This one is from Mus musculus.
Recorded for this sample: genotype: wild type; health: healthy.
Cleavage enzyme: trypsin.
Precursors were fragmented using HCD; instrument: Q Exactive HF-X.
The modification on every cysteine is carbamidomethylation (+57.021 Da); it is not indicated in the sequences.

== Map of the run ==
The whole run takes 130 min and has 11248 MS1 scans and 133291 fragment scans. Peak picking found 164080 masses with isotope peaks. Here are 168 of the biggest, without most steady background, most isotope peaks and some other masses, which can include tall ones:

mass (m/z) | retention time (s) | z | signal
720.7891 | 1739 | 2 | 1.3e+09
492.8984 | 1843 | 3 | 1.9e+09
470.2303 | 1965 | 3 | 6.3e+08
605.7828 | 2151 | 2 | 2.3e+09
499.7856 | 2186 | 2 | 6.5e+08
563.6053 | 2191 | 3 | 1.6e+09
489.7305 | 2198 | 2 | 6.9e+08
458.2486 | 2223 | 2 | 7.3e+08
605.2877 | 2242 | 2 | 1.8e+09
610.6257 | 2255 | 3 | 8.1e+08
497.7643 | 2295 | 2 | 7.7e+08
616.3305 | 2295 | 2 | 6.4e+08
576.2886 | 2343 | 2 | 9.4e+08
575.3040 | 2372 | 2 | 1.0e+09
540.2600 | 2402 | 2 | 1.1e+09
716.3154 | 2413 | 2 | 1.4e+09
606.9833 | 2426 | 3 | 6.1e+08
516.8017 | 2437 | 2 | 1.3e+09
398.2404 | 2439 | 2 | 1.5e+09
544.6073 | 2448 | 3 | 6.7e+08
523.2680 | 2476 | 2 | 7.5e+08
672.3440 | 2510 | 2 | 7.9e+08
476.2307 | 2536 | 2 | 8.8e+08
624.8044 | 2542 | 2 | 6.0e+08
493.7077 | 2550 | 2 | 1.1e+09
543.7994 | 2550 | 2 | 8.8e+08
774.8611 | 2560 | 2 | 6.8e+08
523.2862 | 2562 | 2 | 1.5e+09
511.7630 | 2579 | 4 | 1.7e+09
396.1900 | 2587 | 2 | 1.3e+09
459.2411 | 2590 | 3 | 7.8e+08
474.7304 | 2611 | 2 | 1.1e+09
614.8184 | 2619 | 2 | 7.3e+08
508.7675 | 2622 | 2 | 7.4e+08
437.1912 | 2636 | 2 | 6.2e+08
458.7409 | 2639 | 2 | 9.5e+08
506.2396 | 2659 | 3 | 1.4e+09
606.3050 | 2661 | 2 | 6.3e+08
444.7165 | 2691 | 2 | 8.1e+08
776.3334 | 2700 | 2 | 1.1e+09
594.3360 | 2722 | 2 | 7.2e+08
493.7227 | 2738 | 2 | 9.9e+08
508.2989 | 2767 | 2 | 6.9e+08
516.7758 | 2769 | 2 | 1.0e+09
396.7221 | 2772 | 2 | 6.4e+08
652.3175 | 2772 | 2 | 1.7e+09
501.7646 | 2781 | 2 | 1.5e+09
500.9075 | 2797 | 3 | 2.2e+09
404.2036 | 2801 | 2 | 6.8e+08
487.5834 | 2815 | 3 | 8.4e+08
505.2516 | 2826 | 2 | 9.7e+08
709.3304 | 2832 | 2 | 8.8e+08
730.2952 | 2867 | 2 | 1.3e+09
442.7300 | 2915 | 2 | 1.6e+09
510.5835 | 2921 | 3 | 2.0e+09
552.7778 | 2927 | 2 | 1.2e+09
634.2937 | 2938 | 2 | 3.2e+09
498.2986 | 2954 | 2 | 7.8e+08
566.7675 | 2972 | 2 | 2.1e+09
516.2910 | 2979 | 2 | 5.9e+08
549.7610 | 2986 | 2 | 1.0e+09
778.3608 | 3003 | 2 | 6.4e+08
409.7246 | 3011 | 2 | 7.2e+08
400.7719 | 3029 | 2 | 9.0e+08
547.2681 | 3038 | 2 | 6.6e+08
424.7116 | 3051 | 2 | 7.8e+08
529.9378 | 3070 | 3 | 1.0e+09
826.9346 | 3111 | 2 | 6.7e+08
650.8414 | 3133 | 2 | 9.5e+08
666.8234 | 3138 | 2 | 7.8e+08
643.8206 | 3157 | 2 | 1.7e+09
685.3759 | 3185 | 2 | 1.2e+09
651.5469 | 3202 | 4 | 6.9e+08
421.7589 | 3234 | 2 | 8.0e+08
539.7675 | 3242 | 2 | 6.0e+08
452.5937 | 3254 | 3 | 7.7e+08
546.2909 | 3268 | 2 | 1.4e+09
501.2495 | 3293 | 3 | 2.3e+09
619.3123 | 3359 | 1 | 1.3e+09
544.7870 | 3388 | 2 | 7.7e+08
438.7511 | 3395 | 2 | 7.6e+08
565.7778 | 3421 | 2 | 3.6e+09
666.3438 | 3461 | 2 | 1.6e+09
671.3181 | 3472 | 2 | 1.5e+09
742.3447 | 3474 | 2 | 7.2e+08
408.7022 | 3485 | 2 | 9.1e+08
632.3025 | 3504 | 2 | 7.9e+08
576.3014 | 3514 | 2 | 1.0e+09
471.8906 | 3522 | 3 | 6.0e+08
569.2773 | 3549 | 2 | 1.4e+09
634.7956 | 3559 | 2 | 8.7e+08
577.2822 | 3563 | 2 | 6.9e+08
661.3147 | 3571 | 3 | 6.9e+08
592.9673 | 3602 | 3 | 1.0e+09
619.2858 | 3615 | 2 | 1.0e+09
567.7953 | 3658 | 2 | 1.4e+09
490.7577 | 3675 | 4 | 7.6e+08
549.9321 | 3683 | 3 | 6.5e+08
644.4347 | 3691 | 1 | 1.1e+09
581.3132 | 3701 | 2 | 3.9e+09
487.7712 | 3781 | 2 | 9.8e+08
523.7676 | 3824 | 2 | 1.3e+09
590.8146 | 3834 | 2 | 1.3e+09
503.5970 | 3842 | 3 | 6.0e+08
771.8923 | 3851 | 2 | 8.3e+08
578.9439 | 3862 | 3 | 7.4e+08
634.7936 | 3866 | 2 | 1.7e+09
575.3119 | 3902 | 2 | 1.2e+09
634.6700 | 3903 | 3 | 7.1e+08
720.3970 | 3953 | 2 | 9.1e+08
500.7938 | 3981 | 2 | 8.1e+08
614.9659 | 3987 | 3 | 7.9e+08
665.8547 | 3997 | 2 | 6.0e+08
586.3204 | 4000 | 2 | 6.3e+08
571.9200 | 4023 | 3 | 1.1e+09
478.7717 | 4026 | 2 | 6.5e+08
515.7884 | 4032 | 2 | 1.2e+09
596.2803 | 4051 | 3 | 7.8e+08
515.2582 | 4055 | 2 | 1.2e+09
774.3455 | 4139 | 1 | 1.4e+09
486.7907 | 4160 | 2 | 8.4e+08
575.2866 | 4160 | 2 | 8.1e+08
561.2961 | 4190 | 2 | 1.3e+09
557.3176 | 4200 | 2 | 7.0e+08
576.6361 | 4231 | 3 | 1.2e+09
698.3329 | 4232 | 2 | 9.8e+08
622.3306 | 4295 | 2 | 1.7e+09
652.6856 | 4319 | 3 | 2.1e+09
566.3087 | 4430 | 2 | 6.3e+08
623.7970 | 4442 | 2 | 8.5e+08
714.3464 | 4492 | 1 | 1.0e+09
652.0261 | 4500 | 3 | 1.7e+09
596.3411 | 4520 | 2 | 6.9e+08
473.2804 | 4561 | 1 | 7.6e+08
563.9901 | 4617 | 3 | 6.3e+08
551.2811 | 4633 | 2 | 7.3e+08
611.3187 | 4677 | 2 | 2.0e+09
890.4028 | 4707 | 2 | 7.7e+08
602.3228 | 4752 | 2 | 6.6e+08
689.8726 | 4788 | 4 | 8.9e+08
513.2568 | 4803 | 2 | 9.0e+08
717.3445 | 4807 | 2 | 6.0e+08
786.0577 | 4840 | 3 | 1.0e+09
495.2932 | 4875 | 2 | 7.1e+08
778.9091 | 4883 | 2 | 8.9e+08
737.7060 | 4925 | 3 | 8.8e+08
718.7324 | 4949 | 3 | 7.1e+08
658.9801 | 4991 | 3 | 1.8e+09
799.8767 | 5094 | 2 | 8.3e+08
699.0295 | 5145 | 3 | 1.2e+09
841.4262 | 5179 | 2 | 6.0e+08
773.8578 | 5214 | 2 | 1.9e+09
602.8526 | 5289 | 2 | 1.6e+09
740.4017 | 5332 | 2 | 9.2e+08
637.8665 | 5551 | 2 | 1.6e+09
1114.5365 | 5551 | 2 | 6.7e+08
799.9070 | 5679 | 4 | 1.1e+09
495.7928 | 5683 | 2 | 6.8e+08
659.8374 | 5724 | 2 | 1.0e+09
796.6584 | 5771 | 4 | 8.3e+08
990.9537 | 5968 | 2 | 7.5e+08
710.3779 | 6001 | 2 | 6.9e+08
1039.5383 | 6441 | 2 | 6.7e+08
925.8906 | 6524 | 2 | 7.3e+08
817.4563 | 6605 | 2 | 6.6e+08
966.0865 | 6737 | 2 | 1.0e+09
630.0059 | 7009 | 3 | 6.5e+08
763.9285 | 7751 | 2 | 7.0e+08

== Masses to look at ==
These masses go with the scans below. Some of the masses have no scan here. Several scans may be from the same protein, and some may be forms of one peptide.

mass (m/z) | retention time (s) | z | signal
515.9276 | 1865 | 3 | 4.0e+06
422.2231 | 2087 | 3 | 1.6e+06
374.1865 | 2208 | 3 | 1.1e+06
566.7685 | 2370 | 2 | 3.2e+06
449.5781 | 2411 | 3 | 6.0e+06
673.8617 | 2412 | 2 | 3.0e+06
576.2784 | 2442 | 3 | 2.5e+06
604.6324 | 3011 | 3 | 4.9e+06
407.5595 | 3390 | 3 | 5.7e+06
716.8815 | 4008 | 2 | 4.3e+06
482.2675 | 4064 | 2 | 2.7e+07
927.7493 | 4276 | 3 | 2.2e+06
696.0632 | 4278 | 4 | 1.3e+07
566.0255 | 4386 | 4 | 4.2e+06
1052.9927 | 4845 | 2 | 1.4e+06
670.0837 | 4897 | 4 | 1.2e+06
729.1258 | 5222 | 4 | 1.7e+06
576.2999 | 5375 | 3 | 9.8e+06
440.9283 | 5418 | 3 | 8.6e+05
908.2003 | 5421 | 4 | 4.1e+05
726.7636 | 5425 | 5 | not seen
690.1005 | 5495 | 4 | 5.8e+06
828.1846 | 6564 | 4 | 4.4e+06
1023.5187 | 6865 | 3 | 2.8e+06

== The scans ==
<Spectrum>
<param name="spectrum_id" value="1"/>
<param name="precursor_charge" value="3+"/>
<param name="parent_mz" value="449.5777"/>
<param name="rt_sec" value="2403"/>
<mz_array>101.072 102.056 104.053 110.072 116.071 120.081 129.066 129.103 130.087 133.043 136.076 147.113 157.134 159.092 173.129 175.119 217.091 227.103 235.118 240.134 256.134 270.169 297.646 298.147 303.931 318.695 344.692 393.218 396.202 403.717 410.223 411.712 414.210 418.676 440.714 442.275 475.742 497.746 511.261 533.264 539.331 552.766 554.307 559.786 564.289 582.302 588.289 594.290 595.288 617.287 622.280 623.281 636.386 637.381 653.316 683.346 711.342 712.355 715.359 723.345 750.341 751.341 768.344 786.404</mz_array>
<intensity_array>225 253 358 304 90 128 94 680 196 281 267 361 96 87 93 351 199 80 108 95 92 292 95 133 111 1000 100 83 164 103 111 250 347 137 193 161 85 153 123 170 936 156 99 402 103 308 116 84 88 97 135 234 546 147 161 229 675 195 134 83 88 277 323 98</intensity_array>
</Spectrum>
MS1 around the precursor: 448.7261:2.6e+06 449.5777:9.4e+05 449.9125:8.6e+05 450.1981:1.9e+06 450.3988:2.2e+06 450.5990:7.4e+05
Rank 1: ERQPAEPPGPLR, almost certain, 99%
Fragment annotation: 101.072 (immonium Q), 102.056 (a(1)), 175.119 (y(1)), 256.134 (b(4)²⁺), 270.169 (y(5)²⁺), 318.695 (y(6)²⁺), 396.202 (b(3)-H2O), 410.223 (y(8)-NH3²⁺), 414.210 (b(3)), 442.275 (y(4)), 511.261 (b(4)), 539.331 (y(5)), 554.307 (a(5)), 564.289 (b(5)-H2O), 582.302 (b(5)), 636.386 (y(6)), 683.346 (a(6)), 711.342 (b(6))

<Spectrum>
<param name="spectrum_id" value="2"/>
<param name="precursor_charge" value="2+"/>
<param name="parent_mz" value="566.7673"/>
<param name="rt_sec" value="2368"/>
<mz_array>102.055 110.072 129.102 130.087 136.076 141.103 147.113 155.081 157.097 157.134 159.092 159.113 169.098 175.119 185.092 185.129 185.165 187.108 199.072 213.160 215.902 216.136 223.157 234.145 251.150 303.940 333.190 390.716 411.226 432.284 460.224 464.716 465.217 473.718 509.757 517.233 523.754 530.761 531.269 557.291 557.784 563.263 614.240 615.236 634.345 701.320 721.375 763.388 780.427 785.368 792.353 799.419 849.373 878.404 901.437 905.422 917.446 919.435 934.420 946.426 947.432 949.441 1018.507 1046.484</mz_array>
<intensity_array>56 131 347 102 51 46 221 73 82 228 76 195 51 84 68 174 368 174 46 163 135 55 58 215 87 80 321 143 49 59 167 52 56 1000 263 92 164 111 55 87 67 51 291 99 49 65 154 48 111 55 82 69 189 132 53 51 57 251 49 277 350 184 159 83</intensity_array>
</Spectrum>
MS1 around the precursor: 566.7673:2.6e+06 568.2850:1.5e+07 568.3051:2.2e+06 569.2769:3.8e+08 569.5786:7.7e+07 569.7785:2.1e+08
Rank 1: VSPGSQEDWK, almost certain, 99%
Fragment annotation: 102.055 (immonium E), 129.102 (y(1)-H2O), 130.087 (y(1)-NH3), 147.113 (y(1)), 159.092 (immonium W), 159.113 (a(2)), 169.098 (b(2)-H2O), 187.108 (b(2)), 333.190 (y(2)), 464.716 (y(8)-H2O²⁺), 465.217 (y(8)-H2O²⁺+i), 473.718 (y(8)²⁺), 517.233 (y(9)²⁺), 614.240 (PGSQED internal), 792.353 (y(6)), 849.373 (y(7)), 946.426 (y(8))

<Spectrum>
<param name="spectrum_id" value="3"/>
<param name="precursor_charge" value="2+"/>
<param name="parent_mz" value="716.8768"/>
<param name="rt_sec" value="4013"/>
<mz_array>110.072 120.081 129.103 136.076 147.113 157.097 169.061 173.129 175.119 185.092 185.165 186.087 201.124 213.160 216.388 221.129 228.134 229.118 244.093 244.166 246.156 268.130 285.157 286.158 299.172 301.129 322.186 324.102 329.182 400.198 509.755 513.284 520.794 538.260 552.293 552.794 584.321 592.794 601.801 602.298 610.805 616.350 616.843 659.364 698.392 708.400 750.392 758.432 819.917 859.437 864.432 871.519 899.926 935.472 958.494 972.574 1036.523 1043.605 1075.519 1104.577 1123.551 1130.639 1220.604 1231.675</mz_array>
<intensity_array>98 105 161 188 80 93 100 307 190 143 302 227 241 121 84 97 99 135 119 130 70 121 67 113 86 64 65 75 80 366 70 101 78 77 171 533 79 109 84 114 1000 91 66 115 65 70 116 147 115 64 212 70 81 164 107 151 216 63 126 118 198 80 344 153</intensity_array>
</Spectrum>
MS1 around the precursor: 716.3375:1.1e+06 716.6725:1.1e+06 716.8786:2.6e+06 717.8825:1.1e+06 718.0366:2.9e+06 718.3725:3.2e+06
Rank 1: VIPSTANSNNLFR, highly likely, 90%
Fragment annotation: 120.081 (immonium F), 175.119 (y(1)), 185.165 (a(2)), 213.160 (b(2)), 322.186 (y(2)), 509.755 (y(9)-H2O²⁺), 601.801 (y(11)-H2O²⁺), 602.298 (y(11)-NH3²⁺), 610.805 (y(11)²⁺), 750.392 (y(6)), 864.432 (y(7)), 935.472 (y(8)), 1036.523 (y(9)), 1123.551 (y(10)), 1220.604 (y(11))

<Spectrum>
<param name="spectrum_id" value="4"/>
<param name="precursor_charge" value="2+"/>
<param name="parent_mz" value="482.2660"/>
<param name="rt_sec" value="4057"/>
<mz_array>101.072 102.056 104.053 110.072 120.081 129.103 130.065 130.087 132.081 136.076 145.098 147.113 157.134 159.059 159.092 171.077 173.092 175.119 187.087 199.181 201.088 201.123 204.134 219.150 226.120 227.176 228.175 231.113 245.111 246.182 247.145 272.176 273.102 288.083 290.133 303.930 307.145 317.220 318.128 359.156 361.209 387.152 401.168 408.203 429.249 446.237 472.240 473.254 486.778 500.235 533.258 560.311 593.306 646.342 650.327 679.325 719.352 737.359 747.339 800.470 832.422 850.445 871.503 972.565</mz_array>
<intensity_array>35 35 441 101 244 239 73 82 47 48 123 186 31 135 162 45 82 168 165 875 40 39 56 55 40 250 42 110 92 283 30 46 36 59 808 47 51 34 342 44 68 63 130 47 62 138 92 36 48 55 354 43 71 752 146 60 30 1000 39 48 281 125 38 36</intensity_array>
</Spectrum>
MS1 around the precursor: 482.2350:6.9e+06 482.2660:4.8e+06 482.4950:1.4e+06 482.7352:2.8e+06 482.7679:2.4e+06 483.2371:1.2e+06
Rank 1: LLSGFGVDR, almost certain, 99%
Fragment annotation: 120.081 (immonium F), 175.119 (y(1)), 199.181 (a(2)), 227.176 (b(2)), 446.237 (y(4)), 593.306 (y(5)), 650.327 (y(6)), 719.352 (y(7)-H2O), 737.359 (y(7)), 850.445 (y(8))

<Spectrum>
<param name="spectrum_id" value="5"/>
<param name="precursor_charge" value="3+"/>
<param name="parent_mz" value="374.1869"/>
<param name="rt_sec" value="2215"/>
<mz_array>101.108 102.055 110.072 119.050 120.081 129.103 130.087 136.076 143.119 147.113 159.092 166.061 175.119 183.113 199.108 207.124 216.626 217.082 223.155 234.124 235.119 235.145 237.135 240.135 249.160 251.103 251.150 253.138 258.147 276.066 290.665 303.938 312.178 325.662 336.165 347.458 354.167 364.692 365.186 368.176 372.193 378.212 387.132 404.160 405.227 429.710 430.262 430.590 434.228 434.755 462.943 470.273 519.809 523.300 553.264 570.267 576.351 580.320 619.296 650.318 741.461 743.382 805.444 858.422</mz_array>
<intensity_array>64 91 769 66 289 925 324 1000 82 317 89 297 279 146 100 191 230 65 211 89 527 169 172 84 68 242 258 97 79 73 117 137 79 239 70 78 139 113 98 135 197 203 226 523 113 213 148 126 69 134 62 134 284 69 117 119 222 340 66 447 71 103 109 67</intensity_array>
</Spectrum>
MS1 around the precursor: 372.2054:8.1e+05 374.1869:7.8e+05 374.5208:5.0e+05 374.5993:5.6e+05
Rank 1: YVDYGGYKR, almost certain, 99%
Fragment annotation: 101.108 (immonium K), 136.076 (immonium Y), 175.119 (y(1)), 235.145 (a(2)), 290.665 (y(5)²⁺), 372.193 (y(6)²⁺), 429.710 (y(7)²⁺), 523.300 (y(4)), 580.320 (y(5)), 743.382 (y(6)), 858.422 (y(7))

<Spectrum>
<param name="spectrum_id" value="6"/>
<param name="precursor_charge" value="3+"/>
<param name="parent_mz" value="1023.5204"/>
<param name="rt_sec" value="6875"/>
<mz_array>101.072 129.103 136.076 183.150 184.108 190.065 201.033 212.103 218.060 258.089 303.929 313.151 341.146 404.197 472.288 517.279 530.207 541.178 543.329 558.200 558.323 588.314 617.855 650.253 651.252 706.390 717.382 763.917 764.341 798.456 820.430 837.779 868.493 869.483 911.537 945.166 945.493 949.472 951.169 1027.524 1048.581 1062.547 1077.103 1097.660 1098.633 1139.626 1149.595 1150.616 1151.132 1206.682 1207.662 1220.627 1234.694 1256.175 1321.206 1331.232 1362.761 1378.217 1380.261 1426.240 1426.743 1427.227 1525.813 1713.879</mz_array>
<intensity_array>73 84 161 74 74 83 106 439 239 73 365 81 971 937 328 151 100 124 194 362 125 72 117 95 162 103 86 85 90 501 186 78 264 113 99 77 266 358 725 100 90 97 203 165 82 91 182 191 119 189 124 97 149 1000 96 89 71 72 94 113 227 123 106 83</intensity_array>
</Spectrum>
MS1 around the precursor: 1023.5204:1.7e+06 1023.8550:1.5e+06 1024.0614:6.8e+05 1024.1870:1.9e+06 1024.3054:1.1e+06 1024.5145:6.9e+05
Rank 1: GCPNEPNFGSLSALVYQHSVIPLALPCK, almost certain, 99%
Fragment annotation: 101.072 (immonium Q), 129.103 (y(1)-H2O), 136.076 (immonium Y), 184.108 (PN-CO internal), 190.065 (a(2)), 212.103 (PN internal), 218.060 (b(2)), 258.089 (CP internal), 341.146 (PNE internal), 404.197 (y(3)), 517.279 (y(4)), 530.207 (a(5)), 541.178 (b(5)-NH3), 558.200 (b(5)), 588.314 (y(5)), 617.855 (y(11)²⁺), 798.456 (y(7)), 869.483 (y(15)²⁺), 911.537 (y(8)), 951.169 (y(26)³⁺), 1048.581 (y(19)²⁺), 1077.103 (y(20)²⁺), 1097.660 (y(10)), 1150.616 (y(21)²⁺), 1207.662 (y(22)²⁺), 1234.694 (y(11)), 1256.175 (y(23)²⁺), 1362.761 (y(12)), 1426.240 (y(26)²⁺), 1426.743 (y(26)²⁺+i), 1525.813 (y(13))
Probable second peptide in the scan: VKTSAAPGGVPLQPQDLEFTKLPNGLVIASLENYAPLSR [z=4] - 472.288 (y(4)), 543.329 (y(5)), 558.323 (b(6)), 706.390 (y(6)), 820.430 (y(7)), 868.493 (b(10)), 949.472 (y(8)), 1149.595 (y(10)), 1206.682 (b(13)), 1220.627 (y(11))

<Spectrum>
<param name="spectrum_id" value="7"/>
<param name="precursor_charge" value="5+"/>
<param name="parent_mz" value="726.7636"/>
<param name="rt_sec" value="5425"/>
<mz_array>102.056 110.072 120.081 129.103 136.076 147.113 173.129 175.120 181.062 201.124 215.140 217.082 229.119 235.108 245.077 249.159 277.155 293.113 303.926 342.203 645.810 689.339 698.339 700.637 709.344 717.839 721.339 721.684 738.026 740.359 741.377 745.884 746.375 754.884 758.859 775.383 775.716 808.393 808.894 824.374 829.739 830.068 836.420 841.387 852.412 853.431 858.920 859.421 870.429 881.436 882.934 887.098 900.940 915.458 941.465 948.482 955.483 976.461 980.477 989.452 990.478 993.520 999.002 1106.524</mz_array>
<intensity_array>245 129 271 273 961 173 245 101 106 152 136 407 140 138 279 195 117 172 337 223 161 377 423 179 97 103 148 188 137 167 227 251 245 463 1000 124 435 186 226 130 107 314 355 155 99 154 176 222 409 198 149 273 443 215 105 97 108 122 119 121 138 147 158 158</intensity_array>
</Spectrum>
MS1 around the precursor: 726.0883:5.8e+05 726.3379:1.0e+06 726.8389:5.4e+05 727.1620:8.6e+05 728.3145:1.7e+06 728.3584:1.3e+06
Rank 1: NINDHRPVFSQSLYELTVPEHCPTGYLVTDK, highly likely, 90%
Fragment annotation: 102.056 (immonium E), 110.072 (immonium H), 120.081 (immonium F), 129.103 (y(1)-H2O), 136.076 (immonium Y), 147.113 (y(1)), 173.129 (SL-CO internal), 201.124 (SL internal), 215.140 (LT internal), 217.082 (TD internal), 235.108 (FS internal), 249.159 (LY-CO internal), 277.155 (LY internal), 293.113 (YE internal), 645.810 (y(11)²⁺), 689.339 (b(12)-H2O²⁺), 698.339 (b(12)²⁺), 745.884 (b(13)-H2O²⁺), 746.375 (b(13)-NH3²⁺), 754.884 (b(13)²⁺), 758.859 (y(13)²⁺), 808.393 (y(14)²⁺), 808.894 (y(14)²⁺+i), 836.420 (b(14)²⁺), 858.920 (y(15)²⁺), 859.421 (y(15)²⁺+i), 900.940 (b(15)²⁺), 915.458 (y(16)²⁺), 948.482 (b(16)-H2O²⁺), 993.520 (y(9)), 999.002 (b(17)-H2O²⁺)

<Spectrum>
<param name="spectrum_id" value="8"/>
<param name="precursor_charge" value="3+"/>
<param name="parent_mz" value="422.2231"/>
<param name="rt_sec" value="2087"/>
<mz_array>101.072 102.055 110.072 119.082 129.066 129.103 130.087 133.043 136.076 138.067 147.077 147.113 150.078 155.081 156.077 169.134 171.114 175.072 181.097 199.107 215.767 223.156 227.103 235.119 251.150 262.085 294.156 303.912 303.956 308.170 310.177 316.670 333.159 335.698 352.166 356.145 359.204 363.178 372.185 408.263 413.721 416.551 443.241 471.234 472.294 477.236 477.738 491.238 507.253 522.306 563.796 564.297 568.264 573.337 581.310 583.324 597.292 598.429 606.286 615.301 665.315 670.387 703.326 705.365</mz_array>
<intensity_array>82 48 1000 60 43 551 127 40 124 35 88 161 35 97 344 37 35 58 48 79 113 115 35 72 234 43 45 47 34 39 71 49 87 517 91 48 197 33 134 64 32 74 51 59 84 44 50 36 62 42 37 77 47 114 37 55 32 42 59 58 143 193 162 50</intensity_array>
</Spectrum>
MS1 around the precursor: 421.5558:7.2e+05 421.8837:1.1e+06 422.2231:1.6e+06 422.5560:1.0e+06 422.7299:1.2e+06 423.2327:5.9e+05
Rank 1: HPVGSHQVPGLH, about even, 45%
Fragment annotation: 101.072 (immonium Q), 110.072 (immonium H), 138.067 (y(1)-H2O), 156.077 (y(1)), 235.119 (b(2)), 251.150 (y(2)-H2O), 308.170 (y(3)-H2O), 363.178 (b(7)-H2O²⁺), 372.185 (b(7)²⁺), 416.551 (precursor-NH3³⁺), 522.306 (y(5)), 564.297 (y(11)²⁺), 597.292 (b(6)-H2O), 615.301 (b(6))

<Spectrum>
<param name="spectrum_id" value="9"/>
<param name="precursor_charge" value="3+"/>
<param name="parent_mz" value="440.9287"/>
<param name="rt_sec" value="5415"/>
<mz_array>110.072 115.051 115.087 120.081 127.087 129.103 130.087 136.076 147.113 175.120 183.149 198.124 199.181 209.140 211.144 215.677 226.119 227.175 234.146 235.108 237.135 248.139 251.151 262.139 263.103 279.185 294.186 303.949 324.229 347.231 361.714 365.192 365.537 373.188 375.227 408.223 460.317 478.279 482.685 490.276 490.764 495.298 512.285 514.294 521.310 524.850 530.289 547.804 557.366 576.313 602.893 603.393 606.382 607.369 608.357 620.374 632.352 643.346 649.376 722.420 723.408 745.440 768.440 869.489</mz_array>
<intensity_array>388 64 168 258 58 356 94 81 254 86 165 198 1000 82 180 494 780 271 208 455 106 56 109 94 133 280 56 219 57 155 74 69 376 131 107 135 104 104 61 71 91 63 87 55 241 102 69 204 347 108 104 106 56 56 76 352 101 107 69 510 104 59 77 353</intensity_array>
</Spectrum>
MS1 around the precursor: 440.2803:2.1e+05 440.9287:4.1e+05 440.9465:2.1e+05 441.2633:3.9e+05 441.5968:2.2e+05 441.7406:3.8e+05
Rank 1: LLPQFPLHLDK, almost certain, 99%
Fragment annotation: 110.072 (immonium H), 120.081 (immonium F), 129.103 (y(1)-H2O), 130.087 (y(1)-NH3), 147.113 (y(1)), 199.181 (a(2)), 227.175 (b(2)), 262.139 (y(2)), 324.229 (b(3)), 361.714 (y(6)²⁺), 365.537 (y(9)³⁺), 373.188 (PQF internal), 375.227 (y(3)), 490.276 (y(8)-H2O²⁺), 490.764 (y(8)-NH3²⁺), 512.285 (y(4)), 547.804 (y(9)²⁺), 576.313 (PLHLD internal), 722.420 (y(6)), 869.489 (y(7))

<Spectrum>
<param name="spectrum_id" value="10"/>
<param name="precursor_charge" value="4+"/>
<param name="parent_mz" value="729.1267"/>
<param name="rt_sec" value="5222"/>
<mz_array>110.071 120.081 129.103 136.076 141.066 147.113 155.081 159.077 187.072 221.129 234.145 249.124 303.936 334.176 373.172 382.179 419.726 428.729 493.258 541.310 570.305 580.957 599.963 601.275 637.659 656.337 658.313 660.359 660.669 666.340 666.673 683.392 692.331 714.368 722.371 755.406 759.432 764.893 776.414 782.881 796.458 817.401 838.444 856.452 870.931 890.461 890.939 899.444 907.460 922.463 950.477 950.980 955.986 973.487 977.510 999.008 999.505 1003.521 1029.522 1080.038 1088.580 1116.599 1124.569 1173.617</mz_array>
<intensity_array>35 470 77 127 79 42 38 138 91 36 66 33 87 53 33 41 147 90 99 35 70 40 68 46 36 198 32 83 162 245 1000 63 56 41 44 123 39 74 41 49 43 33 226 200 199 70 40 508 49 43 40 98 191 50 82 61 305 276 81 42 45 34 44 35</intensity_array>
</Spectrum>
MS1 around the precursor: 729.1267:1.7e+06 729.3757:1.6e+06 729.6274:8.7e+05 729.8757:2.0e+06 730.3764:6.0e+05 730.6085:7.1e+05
Rank 1: RLAAEDVTFIGPDTHAIQAMGDKIESK, almost certain, 99%
Fragment annotation: 110.071 (immonium H), 120.081 (immonium F), 129.103 (y(1)-H2O), 147.113 (y(1)), 155.081 (GP internal), 221.129 (TF-CO internal), 234.145 (y(2)), 249.124 (TF internal), 419.726 (b(8)-H2O²⁺), 428.729 (b(8)²⁺), 493.258 (b(9)-H2O²⁺), 541.310 (b(5)), 580.957 (y(16)³⁺), 599.963 (y(17)³⁺), 637.659 (y(18)³⁺), 656.337 (b(6)), 714.368 (y(13)²⁺), 755.406 (b(7)), 764.893 (y(14)²⁺), 776.414 (y(7)), 838.444 (b(8)-H2O), 856.452 (b(8)), 870.931 (y(16)²⁺), 899.444 (y(17)²⁺), 907.460 (y(8)), 955.986 (y(18)²⁺), 1003.521 (b(9)), 1029.522 (y(19)²⁺), 1080.038 (y(20)²⁺), 1116.599 (b(10)), 1173.617 (b(11))

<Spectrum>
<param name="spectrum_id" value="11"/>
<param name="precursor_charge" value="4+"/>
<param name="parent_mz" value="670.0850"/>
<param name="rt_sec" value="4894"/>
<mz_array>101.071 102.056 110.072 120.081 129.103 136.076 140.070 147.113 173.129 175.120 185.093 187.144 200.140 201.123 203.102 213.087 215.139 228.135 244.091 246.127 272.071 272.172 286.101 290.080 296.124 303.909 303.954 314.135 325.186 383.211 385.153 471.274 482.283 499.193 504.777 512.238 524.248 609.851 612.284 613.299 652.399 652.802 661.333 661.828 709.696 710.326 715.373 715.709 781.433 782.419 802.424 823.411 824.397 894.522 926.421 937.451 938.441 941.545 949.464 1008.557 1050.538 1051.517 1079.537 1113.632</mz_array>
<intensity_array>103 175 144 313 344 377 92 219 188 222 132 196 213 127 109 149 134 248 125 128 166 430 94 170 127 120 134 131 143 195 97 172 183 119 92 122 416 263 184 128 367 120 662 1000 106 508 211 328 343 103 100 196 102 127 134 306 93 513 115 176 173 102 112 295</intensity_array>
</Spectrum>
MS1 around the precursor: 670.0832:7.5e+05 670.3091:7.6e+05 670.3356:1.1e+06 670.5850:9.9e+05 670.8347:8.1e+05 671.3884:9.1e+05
Rank 1: ETTSDPSRTPEEEPLNLEGLVAHR, highly likely, 90%
Fragment annotation: 102.056 (a(1)), 110.072 (immonium H), 175.120 (y(1)), 203.102 (a(2)), 213.087 (b(2)-H2O), 314.135 (b(3)-H2O), 325.186 (PLN internal), 383.211 (y(3)), 482.283 (y(4)), 504.777 (y(9)²⁺), 609.851 (y(11)²⁺), 652.399 (y(6)), 715.373 (y(19)³⁺), 715.709 (y(19)³⁺+i), 781.433 (y(7)), 894.522 (y(8)), 1008.557 (y(9))

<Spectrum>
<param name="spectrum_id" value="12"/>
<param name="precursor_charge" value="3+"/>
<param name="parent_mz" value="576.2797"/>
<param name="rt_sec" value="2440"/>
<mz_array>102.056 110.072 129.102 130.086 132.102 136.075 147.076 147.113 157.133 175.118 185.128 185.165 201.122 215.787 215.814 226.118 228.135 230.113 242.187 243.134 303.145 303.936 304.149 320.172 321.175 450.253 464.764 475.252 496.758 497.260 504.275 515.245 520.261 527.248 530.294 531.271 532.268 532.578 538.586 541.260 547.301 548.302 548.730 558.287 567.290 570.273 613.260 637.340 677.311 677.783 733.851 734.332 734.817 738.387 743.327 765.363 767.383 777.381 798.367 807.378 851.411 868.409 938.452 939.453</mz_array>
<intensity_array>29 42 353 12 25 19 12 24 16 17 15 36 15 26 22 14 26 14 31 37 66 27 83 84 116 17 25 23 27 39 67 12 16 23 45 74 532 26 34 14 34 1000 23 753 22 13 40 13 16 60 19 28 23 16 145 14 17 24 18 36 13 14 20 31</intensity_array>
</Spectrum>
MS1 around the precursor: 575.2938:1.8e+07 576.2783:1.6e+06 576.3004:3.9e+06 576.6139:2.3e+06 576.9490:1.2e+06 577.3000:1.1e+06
Rank 1: LKSDEDQERVHEEL, highly likely, 90%
Fragment annotation: 102.056 (immonium E), 110.072 (immonium H), 132.102 (y(1)), 242.187 (b(2)), 243.134 (y(2)-H2O), 520.261 (y(8)²⁺), 527.248 (y(4)), 538.586 (y(13)³⁺), 570.273 (precursor-H2O³⁺), 733.851 (b(12)²⁺), 734.332 (y(12)-H2O²⁺), 734.817 (y(12)-NH3²⁺), 743.327 (y(12)²⁺), 798.367 (b(13)²⁺), 807.378 (y(13)²⁺)

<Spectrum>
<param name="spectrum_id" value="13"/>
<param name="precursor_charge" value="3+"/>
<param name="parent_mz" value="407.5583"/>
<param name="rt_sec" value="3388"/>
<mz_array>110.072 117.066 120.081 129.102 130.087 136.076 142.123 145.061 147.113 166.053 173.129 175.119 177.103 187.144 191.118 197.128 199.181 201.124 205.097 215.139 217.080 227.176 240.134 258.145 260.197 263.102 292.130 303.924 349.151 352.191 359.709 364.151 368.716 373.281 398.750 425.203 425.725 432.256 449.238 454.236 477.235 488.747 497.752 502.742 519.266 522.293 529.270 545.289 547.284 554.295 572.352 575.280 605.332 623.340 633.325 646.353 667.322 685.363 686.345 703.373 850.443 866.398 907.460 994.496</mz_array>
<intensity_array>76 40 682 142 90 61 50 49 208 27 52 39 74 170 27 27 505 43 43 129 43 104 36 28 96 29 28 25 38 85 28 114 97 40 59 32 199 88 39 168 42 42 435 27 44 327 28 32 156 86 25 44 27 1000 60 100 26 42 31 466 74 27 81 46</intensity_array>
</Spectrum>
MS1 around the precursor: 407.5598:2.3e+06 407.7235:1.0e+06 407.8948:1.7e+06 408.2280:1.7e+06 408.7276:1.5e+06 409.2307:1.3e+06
Compared with scan 4, the neutral mass is about 257.14 Da heavier. Shared peaks include scan 4's b(2). Shifted by that mass: scan 4's y(1) to 432.256 (y(3) here), y(4) to 703.373 (y(6) here), y(5) to 850.443 (y(7) here), y(6) to 907.460 (y(8) here), y(7) to 994.496 (y(9) here).
Rank 1: LLSGFGVDREK, almost certain, 99%
Fragment annotation: 117.066 (SG-CO internal), 120.081 (immonium F), 129.102 (y(1)-H2O), 130.087 (y(1)-NH3), 145.061 (SG internal), 147.113 (y(1)), 173.129 (LS-CO internal), 177.103 (GF-CO internal), 199.181 (a(2)), 201.124 (LS internal), 205.097 (GF internal), 227.176 (b(2)), 258.145 (y(2)-H2O), 292.130 (SGF internal), 349.151 (SGFG internal), 352.191 (y(6)²⁺), 425.725 (y(7)²⁺), 432.256 (y(3)), 454.236 (y(8)²⁺), 488.747 (y(9)-H2O²⁺), 497.752 (y(9)²⁺), 529.270 (y(4)-H2O), 545.289 (y(10)-H2O²⁺), 547.284 (y(4)), 554.295 (y(10)²⁺), 646.353 (y(5)), 685.363 (y(6)-H2O), 686.345 (y(6)-NH3), 703.373 (y(6)), 850.443 (y(7)), 907.460 (y(8)), 994.496 (y(9))

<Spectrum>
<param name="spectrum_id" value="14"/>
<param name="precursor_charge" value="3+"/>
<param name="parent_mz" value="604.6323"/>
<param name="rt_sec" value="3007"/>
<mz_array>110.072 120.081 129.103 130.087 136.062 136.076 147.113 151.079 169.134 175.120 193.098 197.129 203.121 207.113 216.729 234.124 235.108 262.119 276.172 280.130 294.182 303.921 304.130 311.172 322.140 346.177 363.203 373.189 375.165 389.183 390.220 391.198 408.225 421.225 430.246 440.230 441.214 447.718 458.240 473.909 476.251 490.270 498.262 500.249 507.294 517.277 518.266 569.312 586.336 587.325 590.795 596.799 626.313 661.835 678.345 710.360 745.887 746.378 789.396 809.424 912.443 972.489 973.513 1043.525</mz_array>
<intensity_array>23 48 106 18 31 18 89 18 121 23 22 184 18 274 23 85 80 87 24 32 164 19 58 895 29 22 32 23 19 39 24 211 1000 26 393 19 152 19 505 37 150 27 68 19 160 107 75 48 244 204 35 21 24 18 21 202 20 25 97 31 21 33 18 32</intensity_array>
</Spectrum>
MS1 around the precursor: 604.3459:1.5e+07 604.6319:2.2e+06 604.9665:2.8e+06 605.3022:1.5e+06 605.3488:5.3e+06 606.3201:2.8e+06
Rank 1: SFSAPAAHAYGHETPLR, almost certain, 99%
Fragment annotation: 110.072 (immonium H), 120.081 (immonium F), 136.076 (immonium Y), 175.120 (y(1)), 207.113 (a(2)), 235.108 (b(2)), 304.130 (b(3)-H2O), 322.140 (b(3)), 375.165 (b(4)-H2O), 590.795 (y(10)²⁺), 626.313 (y(11)²⁺), 661.835 (y(12)²⁺), 710.360 (y(13)²⁺), 745.887 (y(14)²⁺), 789.396 (y(15)²⁺), 809.424 (y(7)), 972.489 (y(8)), 1043.525 (y(9))

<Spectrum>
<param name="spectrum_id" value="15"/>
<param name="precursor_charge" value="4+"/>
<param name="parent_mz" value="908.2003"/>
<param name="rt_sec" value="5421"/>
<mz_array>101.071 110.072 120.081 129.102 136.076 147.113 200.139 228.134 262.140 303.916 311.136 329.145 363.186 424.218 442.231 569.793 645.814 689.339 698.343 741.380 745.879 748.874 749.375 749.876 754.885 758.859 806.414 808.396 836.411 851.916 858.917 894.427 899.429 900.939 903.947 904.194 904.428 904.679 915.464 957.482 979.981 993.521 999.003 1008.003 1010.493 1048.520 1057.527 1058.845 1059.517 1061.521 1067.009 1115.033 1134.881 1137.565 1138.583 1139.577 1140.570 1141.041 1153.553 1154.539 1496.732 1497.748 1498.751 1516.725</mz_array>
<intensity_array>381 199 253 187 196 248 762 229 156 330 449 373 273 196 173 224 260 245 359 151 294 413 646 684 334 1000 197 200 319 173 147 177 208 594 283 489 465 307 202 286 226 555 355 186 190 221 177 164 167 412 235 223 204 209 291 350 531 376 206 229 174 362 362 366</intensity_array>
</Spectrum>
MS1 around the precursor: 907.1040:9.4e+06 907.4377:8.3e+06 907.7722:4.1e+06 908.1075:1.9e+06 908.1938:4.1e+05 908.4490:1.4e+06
Same neutral mass as scan 7, at another charge and at about the same time. Shared peaks include scan 7's b(15)²⁺, y(1), y(9), y(11)²⁺, y(13)²⁺, y(14)²⁺, y(15)²⁺ and y(16)²⁺.
Rank 1: NINDHRPVFSQSLYELTVPEHCPTGYLVTDK, almost certain, 99%
Fragment annotation: 101.071 (immonium Q), 110.072 (immonium H), 120.081 (immonium F), 129.102 (y(1)-H2O), 136.076 (immonium Y), 147.113 (y(1)), 200.139 (a(2)), 228.134 (b(2)), 262.140 (y(2)), 363.186 (y(3)), 424.218 (b(7)²⁺), 645.814 (y(11)²⁺), 689.339 (b(12)-H2O²⁺), 698.343 (b(12)²⁺), 745.879 (b(13)-H2O²⁺), 754.885 (b(13)²⁺), 758.859 (y(13)²⁺), 808.396 (y(14)²⁺), 836.411 (b(14)²⁺), 858.917 (y(15)²⁺), 900.939 (b(15)²⁺), 903.947 (precursor-NH3⁴⁺), 904.194 (precursor-NH3⁴⁺+i), 915.464 (y(16)²⁺), 957.482 (b(16)²⁺), 979.981 (y(17)²⁺), 993.521 (y(9)), 999.003 (b(17)-H2O²⁺), 1008.003 (b(17)²⁺), 1048.520 (b(18)-H2O²⁺), 1057.527 (b(18)²⁺), 1061.521 (y(18)²⁺), 1134.881 (y(29)³⁺), 1153.553 (y(10)), 1516.725 (y(13))

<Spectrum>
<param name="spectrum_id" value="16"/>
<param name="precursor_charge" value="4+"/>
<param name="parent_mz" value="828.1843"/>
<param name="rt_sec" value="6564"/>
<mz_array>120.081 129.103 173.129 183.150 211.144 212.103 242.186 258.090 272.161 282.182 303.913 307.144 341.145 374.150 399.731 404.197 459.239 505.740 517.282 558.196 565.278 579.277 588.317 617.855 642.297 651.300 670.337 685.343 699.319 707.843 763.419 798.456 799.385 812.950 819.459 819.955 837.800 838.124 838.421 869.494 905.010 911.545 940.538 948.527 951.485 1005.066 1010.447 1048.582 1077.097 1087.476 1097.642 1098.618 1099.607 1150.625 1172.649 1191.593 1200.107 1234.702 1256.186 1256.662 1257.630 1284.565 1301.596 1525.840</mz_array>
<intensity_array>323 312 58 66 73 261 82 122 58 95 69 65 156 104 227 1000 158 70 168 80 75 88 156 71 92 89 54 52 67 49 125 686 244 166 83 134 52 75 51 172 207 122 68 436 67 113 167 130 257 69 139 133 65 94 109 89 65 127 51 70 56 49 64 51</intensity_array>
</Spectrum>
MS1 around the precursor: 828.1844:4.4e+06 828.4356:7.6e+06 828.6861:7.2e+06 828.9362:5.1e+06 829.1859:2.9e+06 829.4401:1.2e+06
Against scan 6, the neutral mass is about 241.17 Da heavier. Shared peaks include that scan's y(11), y(11)²⁺, y(13), y(15)²⁺, y(19)²⁺, y(20)²⁺, y(21)²⁺ and y(23)²⁺. Shifted by that mass: scan 6's b(2) to 459.239 (b(4) here), b(5) to 799.385 (b(7) here).
Rank 1: LKGCPNEPNFGSLSALVYQHSVIPLALPCK, almost certain, 99%
Fragment annotation: 120.081 (immonium F), 129.103 (y(1)-H2O), 183.150 (IP-CO internal), 211.144 (IP internal), 212.103 (PN internal), 242.186 (b(2)), 258.090 (CP internal), 272.161 (LSA internal), 282.182 (b(3)-NH3), 307.144 (y(2)), 341.145 (PNE internal), 399.731 (y(7)²⁺), 404.197 (y(3)), 459.239 (b(4)), 505.740 (b(9)²⁺), 517.282 (y(4)), 579.277 (b(10)²⁺), 588.317 (y(5)), 617.855 (y(11)²⁺), 642.297 (b(12)-H2O²⁺), 651.300 (b(12)²⁺), 670.337 (b(6)), 707.843 (b(13)²⁺), 763.419 (y(13)²⁺), 798.456 (y(7)), 799.385 (b(7)), 812.950 (y(14)²⁺), 869.494 (y(15)²⁺), 905.010 (y(16)²⁺), 911.545 (y(8)), 948.527 (y(17)²⁺), 1005.066 (y(18)²⁺), 1048.582 (y(19)²⁺), 1077.097 (y(20)²⁺), 1097.642 (y(10)), 1150.625 (y(21)²⁺), 1191.593 (b(22)-NH3²⁺), 1200.107 (b(22)²⁺), 1234.702 (y(11)), 1256.186 (y(23)²⁺), 1284.565 (b(12)-NH3), 1301.596 (b(12)), 1525.840 (y(13))

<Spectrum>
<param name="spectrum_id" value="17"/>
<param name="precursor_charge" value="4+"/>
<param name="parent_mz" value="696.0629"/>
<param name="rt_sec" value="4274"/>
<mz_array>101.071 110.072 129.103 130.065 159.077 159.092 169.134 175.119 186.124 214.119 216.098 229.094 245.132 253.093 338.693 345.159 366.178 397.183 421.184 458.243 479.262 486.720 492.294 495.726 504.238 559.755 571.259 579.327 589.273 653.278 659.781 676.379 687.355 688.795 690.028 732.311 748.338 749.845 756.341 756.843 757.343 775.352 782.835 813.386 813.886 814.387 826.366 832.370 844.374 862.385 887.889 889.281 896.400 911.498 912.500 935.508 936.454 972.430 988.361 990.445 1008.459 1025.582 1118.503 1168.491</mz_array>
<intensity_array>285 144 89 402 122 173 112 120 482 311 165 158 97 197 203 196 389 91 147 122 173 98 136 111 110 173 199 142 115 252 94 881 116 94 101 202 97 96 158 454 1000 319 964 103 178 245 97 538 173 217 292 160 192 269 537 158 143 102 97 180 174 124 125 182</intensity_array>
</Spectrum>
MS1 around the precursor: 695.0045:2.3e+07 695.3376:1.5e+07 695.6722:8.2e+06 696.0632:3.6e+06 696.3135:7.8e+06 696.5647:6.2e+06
Rank 1: EGPHPAWSQQVTSAHCGCDPSGLFR, almost certain, 99%
Fragment annotation: 101.071 (immonium Q), 110.072 (immonium H), 159.077 (a(2)), 159.092 (immonium W), 175.119 (y(1)), 216.098 (SQ internal), 338.693 (y(6)²⁺), 397.183 (TSAH internal), 421.184 (b(4)), 486.720 (b(9)-H2O²⁺), 492.294 (y(4)), 495.726 (b(9)²⁺), 559.755 (b(10)²⁺), 571.259 (b(6)-H2O), 579.327 (y(5)), 589.273 (b(6)), 653.278 (y(11)²⁺), 676.379 (y(6)), 688.795 (y(12)²⁺), 732.311 (y(13)²⁺), 757.343 (b(7)-H2O), 775.352 (b(7)), 782.835 (y(14)²⁺), 832.370 (y(15)²⁺), 844.374 (b(8)-H2O), 862.385 (b(8)), 887.889 (y(16)-NH3²⁺), 896.400 (y(16)²⁺), 972.430 (b(9)-H2O), 990.445 (b(9)), 1008.459 (y(9)), 1118.503 (b(10)), 1168.491 (y(10))
Probable second peptide in the scan: NVMLLPVGSADDGAHSQNEK [z=3] - 214.119 (b(2)), 345.159 (b(3)), 458.243 (b(4)), 813.386 (y(7)), 911.498 (b(9))

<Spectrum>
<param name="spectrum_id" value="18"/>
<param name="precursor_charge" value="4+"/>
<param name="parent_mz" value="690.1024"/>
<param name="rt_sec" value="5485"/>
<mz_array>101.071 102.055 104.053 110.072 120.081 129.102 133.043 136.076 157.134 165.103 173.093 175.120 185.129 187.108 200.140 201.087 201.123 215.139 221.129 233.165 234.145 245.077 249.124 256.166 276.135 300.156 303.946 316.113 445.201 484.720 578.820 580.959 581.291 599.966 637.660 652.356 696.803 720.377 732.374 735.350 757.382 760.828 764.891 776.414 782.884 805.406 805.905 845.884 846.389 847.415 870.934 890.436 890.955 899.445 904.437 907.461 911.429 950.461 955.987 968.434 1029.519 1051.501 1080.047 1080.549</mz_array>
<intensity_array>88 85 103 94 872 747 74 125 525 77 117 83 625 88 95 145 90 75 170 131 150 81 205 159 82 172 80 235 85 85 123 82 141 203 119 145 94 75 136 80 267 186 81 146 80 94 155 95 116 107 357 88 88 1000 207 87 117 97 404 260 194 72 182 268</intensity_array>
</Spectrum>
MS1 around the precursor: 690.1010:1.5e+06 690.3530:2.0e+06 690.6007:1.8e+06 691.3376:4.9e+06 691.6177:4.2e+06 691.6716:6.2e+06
Against scan 10, this peptide measures about 156.10 Da lighter. Shared peaks include scan 10's y(16)²⁺, y(16)³⁺, y(17)²⁺, y(17)³⁺, y(18)²⁺, y(18)³⁺, y(19)²⁺ and y(20)²⁺. Moved by the same mass: scan 10's b(9) to 847.415 (b(8) here).
Rank 1: LAAEDVTFIGPDTHAIQAMGDKIESK, highly likely, 90%
Fragment annotation: 101.071 (immonium Q), 102.055 (immonium E), 104.053 (immonium M), 110.072 (immonium H), 120.081 (immonium F), 129.102 (y(1)-H2O), 157.134 (a(2)), 173.093 (y(3)-H2O²⁺), 185.129 (b(2)), 201.087 (AE internal), 201.123 (VT internal), 221.129 (TF-CO internal), 234.145 (y(2)), 245.077 (ED internal), 249.124 (TF internal), 256.166 (b(3)), 316.113 (AED internal), 580.959 (y(16)³⁺), 581.291 (b(6)-H2O), 599.966 (y(17)³⁺), 637.660 (y(18)³⁺), 764.891 (y(14)²⁺), 776.414 (y(7)), 847.415 (b(8)), 870.934 (y(16)²⁺), 899.445 (y(17)²⁺), 907.461 (y(8)), 955.987 (y(18)²⁺), 1029.519 (y(19)²⁺), 1080.047 (y(20)²⁺), 1080.549 (y(20)²⁺+i)

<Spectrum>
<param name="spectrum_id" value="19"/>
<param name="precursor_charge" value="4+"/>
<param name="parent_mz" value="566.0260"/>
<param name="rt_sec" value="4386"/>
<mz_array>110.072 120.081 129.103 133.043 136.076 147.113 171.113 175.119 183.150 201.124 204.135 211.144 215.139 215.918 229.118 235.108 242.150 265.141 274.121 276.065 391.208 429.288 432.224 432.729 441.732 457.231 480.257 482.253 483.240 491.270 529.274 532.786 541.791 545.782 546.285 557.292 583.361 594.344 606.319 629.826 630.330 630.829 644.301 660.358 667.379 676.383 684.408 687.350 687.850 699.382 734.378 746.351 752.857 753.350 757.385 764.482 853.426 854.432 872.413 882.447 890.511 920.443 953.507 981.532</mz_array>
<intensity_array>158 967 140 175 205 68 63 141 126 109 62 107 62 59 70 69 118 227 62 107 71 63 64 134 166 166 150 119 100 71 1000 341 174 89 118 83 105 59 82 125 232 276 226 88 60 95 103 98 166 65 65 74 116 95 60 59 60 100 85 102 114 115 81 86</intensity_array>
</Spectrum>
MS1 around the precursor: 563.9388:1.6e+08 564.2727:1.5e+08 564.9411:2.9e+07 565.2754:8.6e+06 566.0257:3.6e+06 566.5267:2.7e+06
Rank 1: RHYPLNTVTFCDLDPQER, almost certain, 99%
Fragment annotation: 110.072 (immonium H), 120.081 (immonium F), 133.043 (immonium C(cam)), 136.076 (immonium Y), 175.119 (y(1)), 183.150 (PL-CO internal), 201.124 (TV internal), 211.144 (PL internal), 229.118 (b(3)²⁺), 265.141 (y(4)²⁺), 276.065 (CD internal), 391.208 (b(6)²⁺), 432.224 (y(3)), 432.729 (b(7)-H2O²⁺), 441.732 (b(7)²⁺), 457.231 (b(3)), 491.270 (b(8)²⁺), 529.274 (y(4)), 532.786 (b(9)-H2O²⁺), 541.791 (b(9)²⁺), 606.319 (b(10)-H2O²⁺), 644.301 (y(5)), 752.857 (b(12)²⁺), 757.385 (y(6)), 872.413 (y(7)), 981.532 (b(8))

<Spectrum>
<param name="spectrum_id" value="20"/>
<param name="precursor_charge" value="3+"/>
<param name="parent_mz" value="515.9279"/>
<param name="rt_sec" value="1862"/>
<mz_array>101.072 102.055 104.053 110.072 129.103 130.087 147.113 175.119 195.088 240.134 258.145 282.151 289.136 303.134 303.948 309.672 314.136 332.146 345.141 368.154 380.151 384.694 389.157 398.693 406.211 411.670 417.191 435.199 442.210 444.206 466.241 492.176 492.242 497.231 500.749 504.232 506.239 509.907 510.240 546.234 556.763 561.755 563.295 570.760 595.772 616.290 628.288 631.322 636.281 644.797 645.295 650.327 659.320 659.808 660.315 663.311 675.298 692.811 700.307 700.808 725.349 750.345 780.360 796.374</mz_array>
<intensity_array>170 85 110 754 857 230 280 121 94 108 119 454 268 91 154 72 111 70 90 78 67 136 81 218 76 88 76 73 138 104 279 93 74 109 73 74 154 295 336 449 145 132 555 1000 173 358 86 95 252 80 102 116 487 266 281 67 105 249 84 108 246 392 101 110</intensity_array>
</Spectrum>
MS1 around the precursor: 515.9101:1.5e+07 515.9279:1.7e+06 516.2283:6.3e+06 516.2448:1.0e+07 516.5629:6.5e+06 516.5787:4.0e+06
Rank 1: KVSPGSQEDWKER, highly likely, 90%
Fragment annotation: 101.072 (immonium Q), 102.055 (immonium E), 175.119 (y(1)), 309.672 (y(4)²⁺), 398.693 (b(8)-NH3²⁺), 616.290 (y(10)²⁺), 659.808 (y(11)²⁺), 660.315 (y(11)²⁺+i), 796.374 (b(8)-NH3)

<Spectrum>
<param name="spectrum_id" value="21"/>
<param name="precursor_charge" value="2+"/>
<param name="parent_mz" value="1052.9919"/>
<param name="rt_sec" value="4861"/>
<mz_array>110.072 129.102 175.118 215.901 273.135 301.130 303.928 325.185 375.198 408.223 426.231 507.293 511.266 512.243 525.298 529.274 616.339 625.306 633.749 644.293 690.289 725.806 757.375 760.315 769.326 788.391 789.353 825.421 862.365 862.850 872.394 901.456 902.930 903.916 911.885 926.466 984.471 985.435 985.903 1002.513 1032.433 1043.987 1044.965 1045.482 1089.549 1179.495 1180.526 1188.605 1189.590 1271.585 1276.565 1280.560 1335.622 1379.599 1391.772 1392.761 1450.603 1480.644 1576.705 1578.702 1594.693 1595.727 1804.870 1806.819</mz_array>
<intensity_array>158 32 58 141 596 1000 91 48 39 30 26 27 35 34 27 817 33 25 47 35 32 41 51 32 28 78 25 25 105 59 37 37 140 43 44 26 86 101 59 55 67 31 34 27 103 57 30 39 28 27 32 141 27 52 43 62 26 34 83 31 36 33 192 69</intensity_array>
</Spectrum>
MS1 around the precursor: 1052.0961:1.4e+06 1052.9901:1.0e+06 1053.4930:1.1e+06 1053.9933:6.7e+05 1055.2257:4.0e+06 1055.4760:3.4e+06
Compared with scan 19, the neutral mass is about 156.11 Da lighter. Shared peaks include that scan's y(1), y(4), y(5), y(6) and y(7). Shifted by that mass: that scan's b(3) to 301.130 (b(2) here), b(8) to 825.421 (b(7) here).
Rank 1: HYPLNTVTFCDLDPQER, almost certain, 99%
Fragment annotation: 110.072 (immonium H), 175.118 (y(1)), 273.135 (a(2)), 301.130 (b(2)), 325.185 (PLN internal), 426.231 (PLNT internal), 511.266 (b(4)), 512.243 (y(4)-NH3), 525.298 (PLNTV internal), 529.274 (y(4)), 625.306 (b(5)), 644.293 (y(5)), 757.375 (y(6)), 789.353 (y(13)-NH3²⁺), 825.421 (b(7)), 872.394 (y(7)), 902.930 (y(15)²⁺), 926.466 (b(8)), 984.471 (y(16)²⁺), 1032.433 (y(8)), 1043.987 (precursor-H2O²⁺), 1179.495 (y(9)), 1280.560 (y(10)), 1379.599 (y(11)), 1480.644 (y(12)), 1576.705 (b(13)), 1594.693 (y(13)), 1804.870 (y(15))
Probable second peptide in the scan: CNVSSLHTSHCLASGEVMVSTLGDLQGNGK [z=3] - 375.198 (y(4)), 616.339 (y(6)), 788.391 (y(8)), 1002.513 (y(10)), 1089.549 (y(11))

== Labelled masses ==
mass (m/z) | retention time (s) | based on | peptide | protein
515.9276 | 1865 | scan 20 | KVSPGSQEDWKER | Synpo2
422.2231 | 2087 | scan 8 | HPVGSHQVPGLH (only a guess) | Tns1, if the peptide is right
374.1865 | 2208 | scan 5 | YVDYGGYKR | Akap1
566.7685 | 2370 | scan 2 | VSPGSQEDWK | Synpo2
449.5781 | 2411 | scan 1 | ERQPAEPPGPLR | Tns1
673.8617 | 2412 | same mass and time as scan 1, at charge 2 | ERQPAEPPGPLR | Tns1
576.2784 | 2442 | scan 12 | LKSDEDQERVHEEL | Fkbp10
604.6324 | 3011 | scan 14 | SFSAPAAHAYGHETPLR | Tns1
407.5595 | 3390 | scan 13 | LLSGFGVDREK | Tns1
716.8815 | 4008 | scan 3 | VIPSTANSNNLFR | Cdhr2
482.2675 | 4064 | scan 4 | LLSGFGVDR | Tns1
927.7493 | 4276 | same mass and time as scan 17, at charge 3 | EGPHPAWSQQVTSAHCGCDPSGLFR | Tns1
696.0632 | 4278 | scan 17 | EGPHPAWSQQVTSAHCGCDPSGLFR | Tns1
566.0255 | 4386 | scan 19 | RHYPLNTVTFCDLDPQER | Tns1
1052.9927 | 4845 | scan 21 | HYPLNTVTFCDLDPQER | Tns1
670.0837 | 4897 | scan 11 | ETTSDPSRTPEEEPLNLEGLVAHR | Tns1
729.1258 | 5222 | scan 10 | RLAAEDVTFIGPDTHAIQAMGDKIESK | Pcca
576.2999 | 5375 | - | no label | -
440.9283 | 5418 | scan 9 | LLPQFPLHLDK | Carnmt1
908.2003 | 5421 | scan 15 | NINDHRPVFSQSLYELTVPEHCPTGYLVTDK | Cdhr2
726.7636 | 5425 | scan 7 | NINDHRPVFSQSLYELTVPEHCPTGYLVTDK | Cdhr2
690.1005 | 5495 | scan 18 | LAAEDVTFIGPDTHAIQAMGDKIESK | Pcca
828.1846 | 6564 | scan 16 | LKGCPNEPNFGSLSALVYQHSVIPLALPCK | Tns1
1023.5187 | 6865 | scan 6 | GCPNEPNFGSLSALVYQHSVIPLALPCK | Tns1

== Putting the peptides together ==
- Scans 1, 4, 6, 11, 13, 14, 16, 17, 19 and 21: 10 peptides of Tensin-1 (Tns1, E9Q0S6). These scans cover residues 614-624, 765-789, 1007-1030, 1038-1049, 1201-1217, 1691-1720 and 1812-1829 of its 1888 residues. Scan 8 may belong here too.
- Scans 2 and 20: 2 peptides of Synaptopodin-2 (Synpo2, E9Q1U2). These scans cover residues 1161-1173 of its 1257 residues.
- Scans 3, 7 and 15: 2 peptides of Cadherin-related family member 2 (Cdhr2, E9Q7P9). These scans cover residues 166-178 and 472-502 of its 1308 residues.
- Scans 10 and 18: 2 peptides of Propionyl-CoA carboxylase alpha chain, mitochondrial (Pcca, Q91ZA3). These scans cover residues 151-177 of its 724 residues.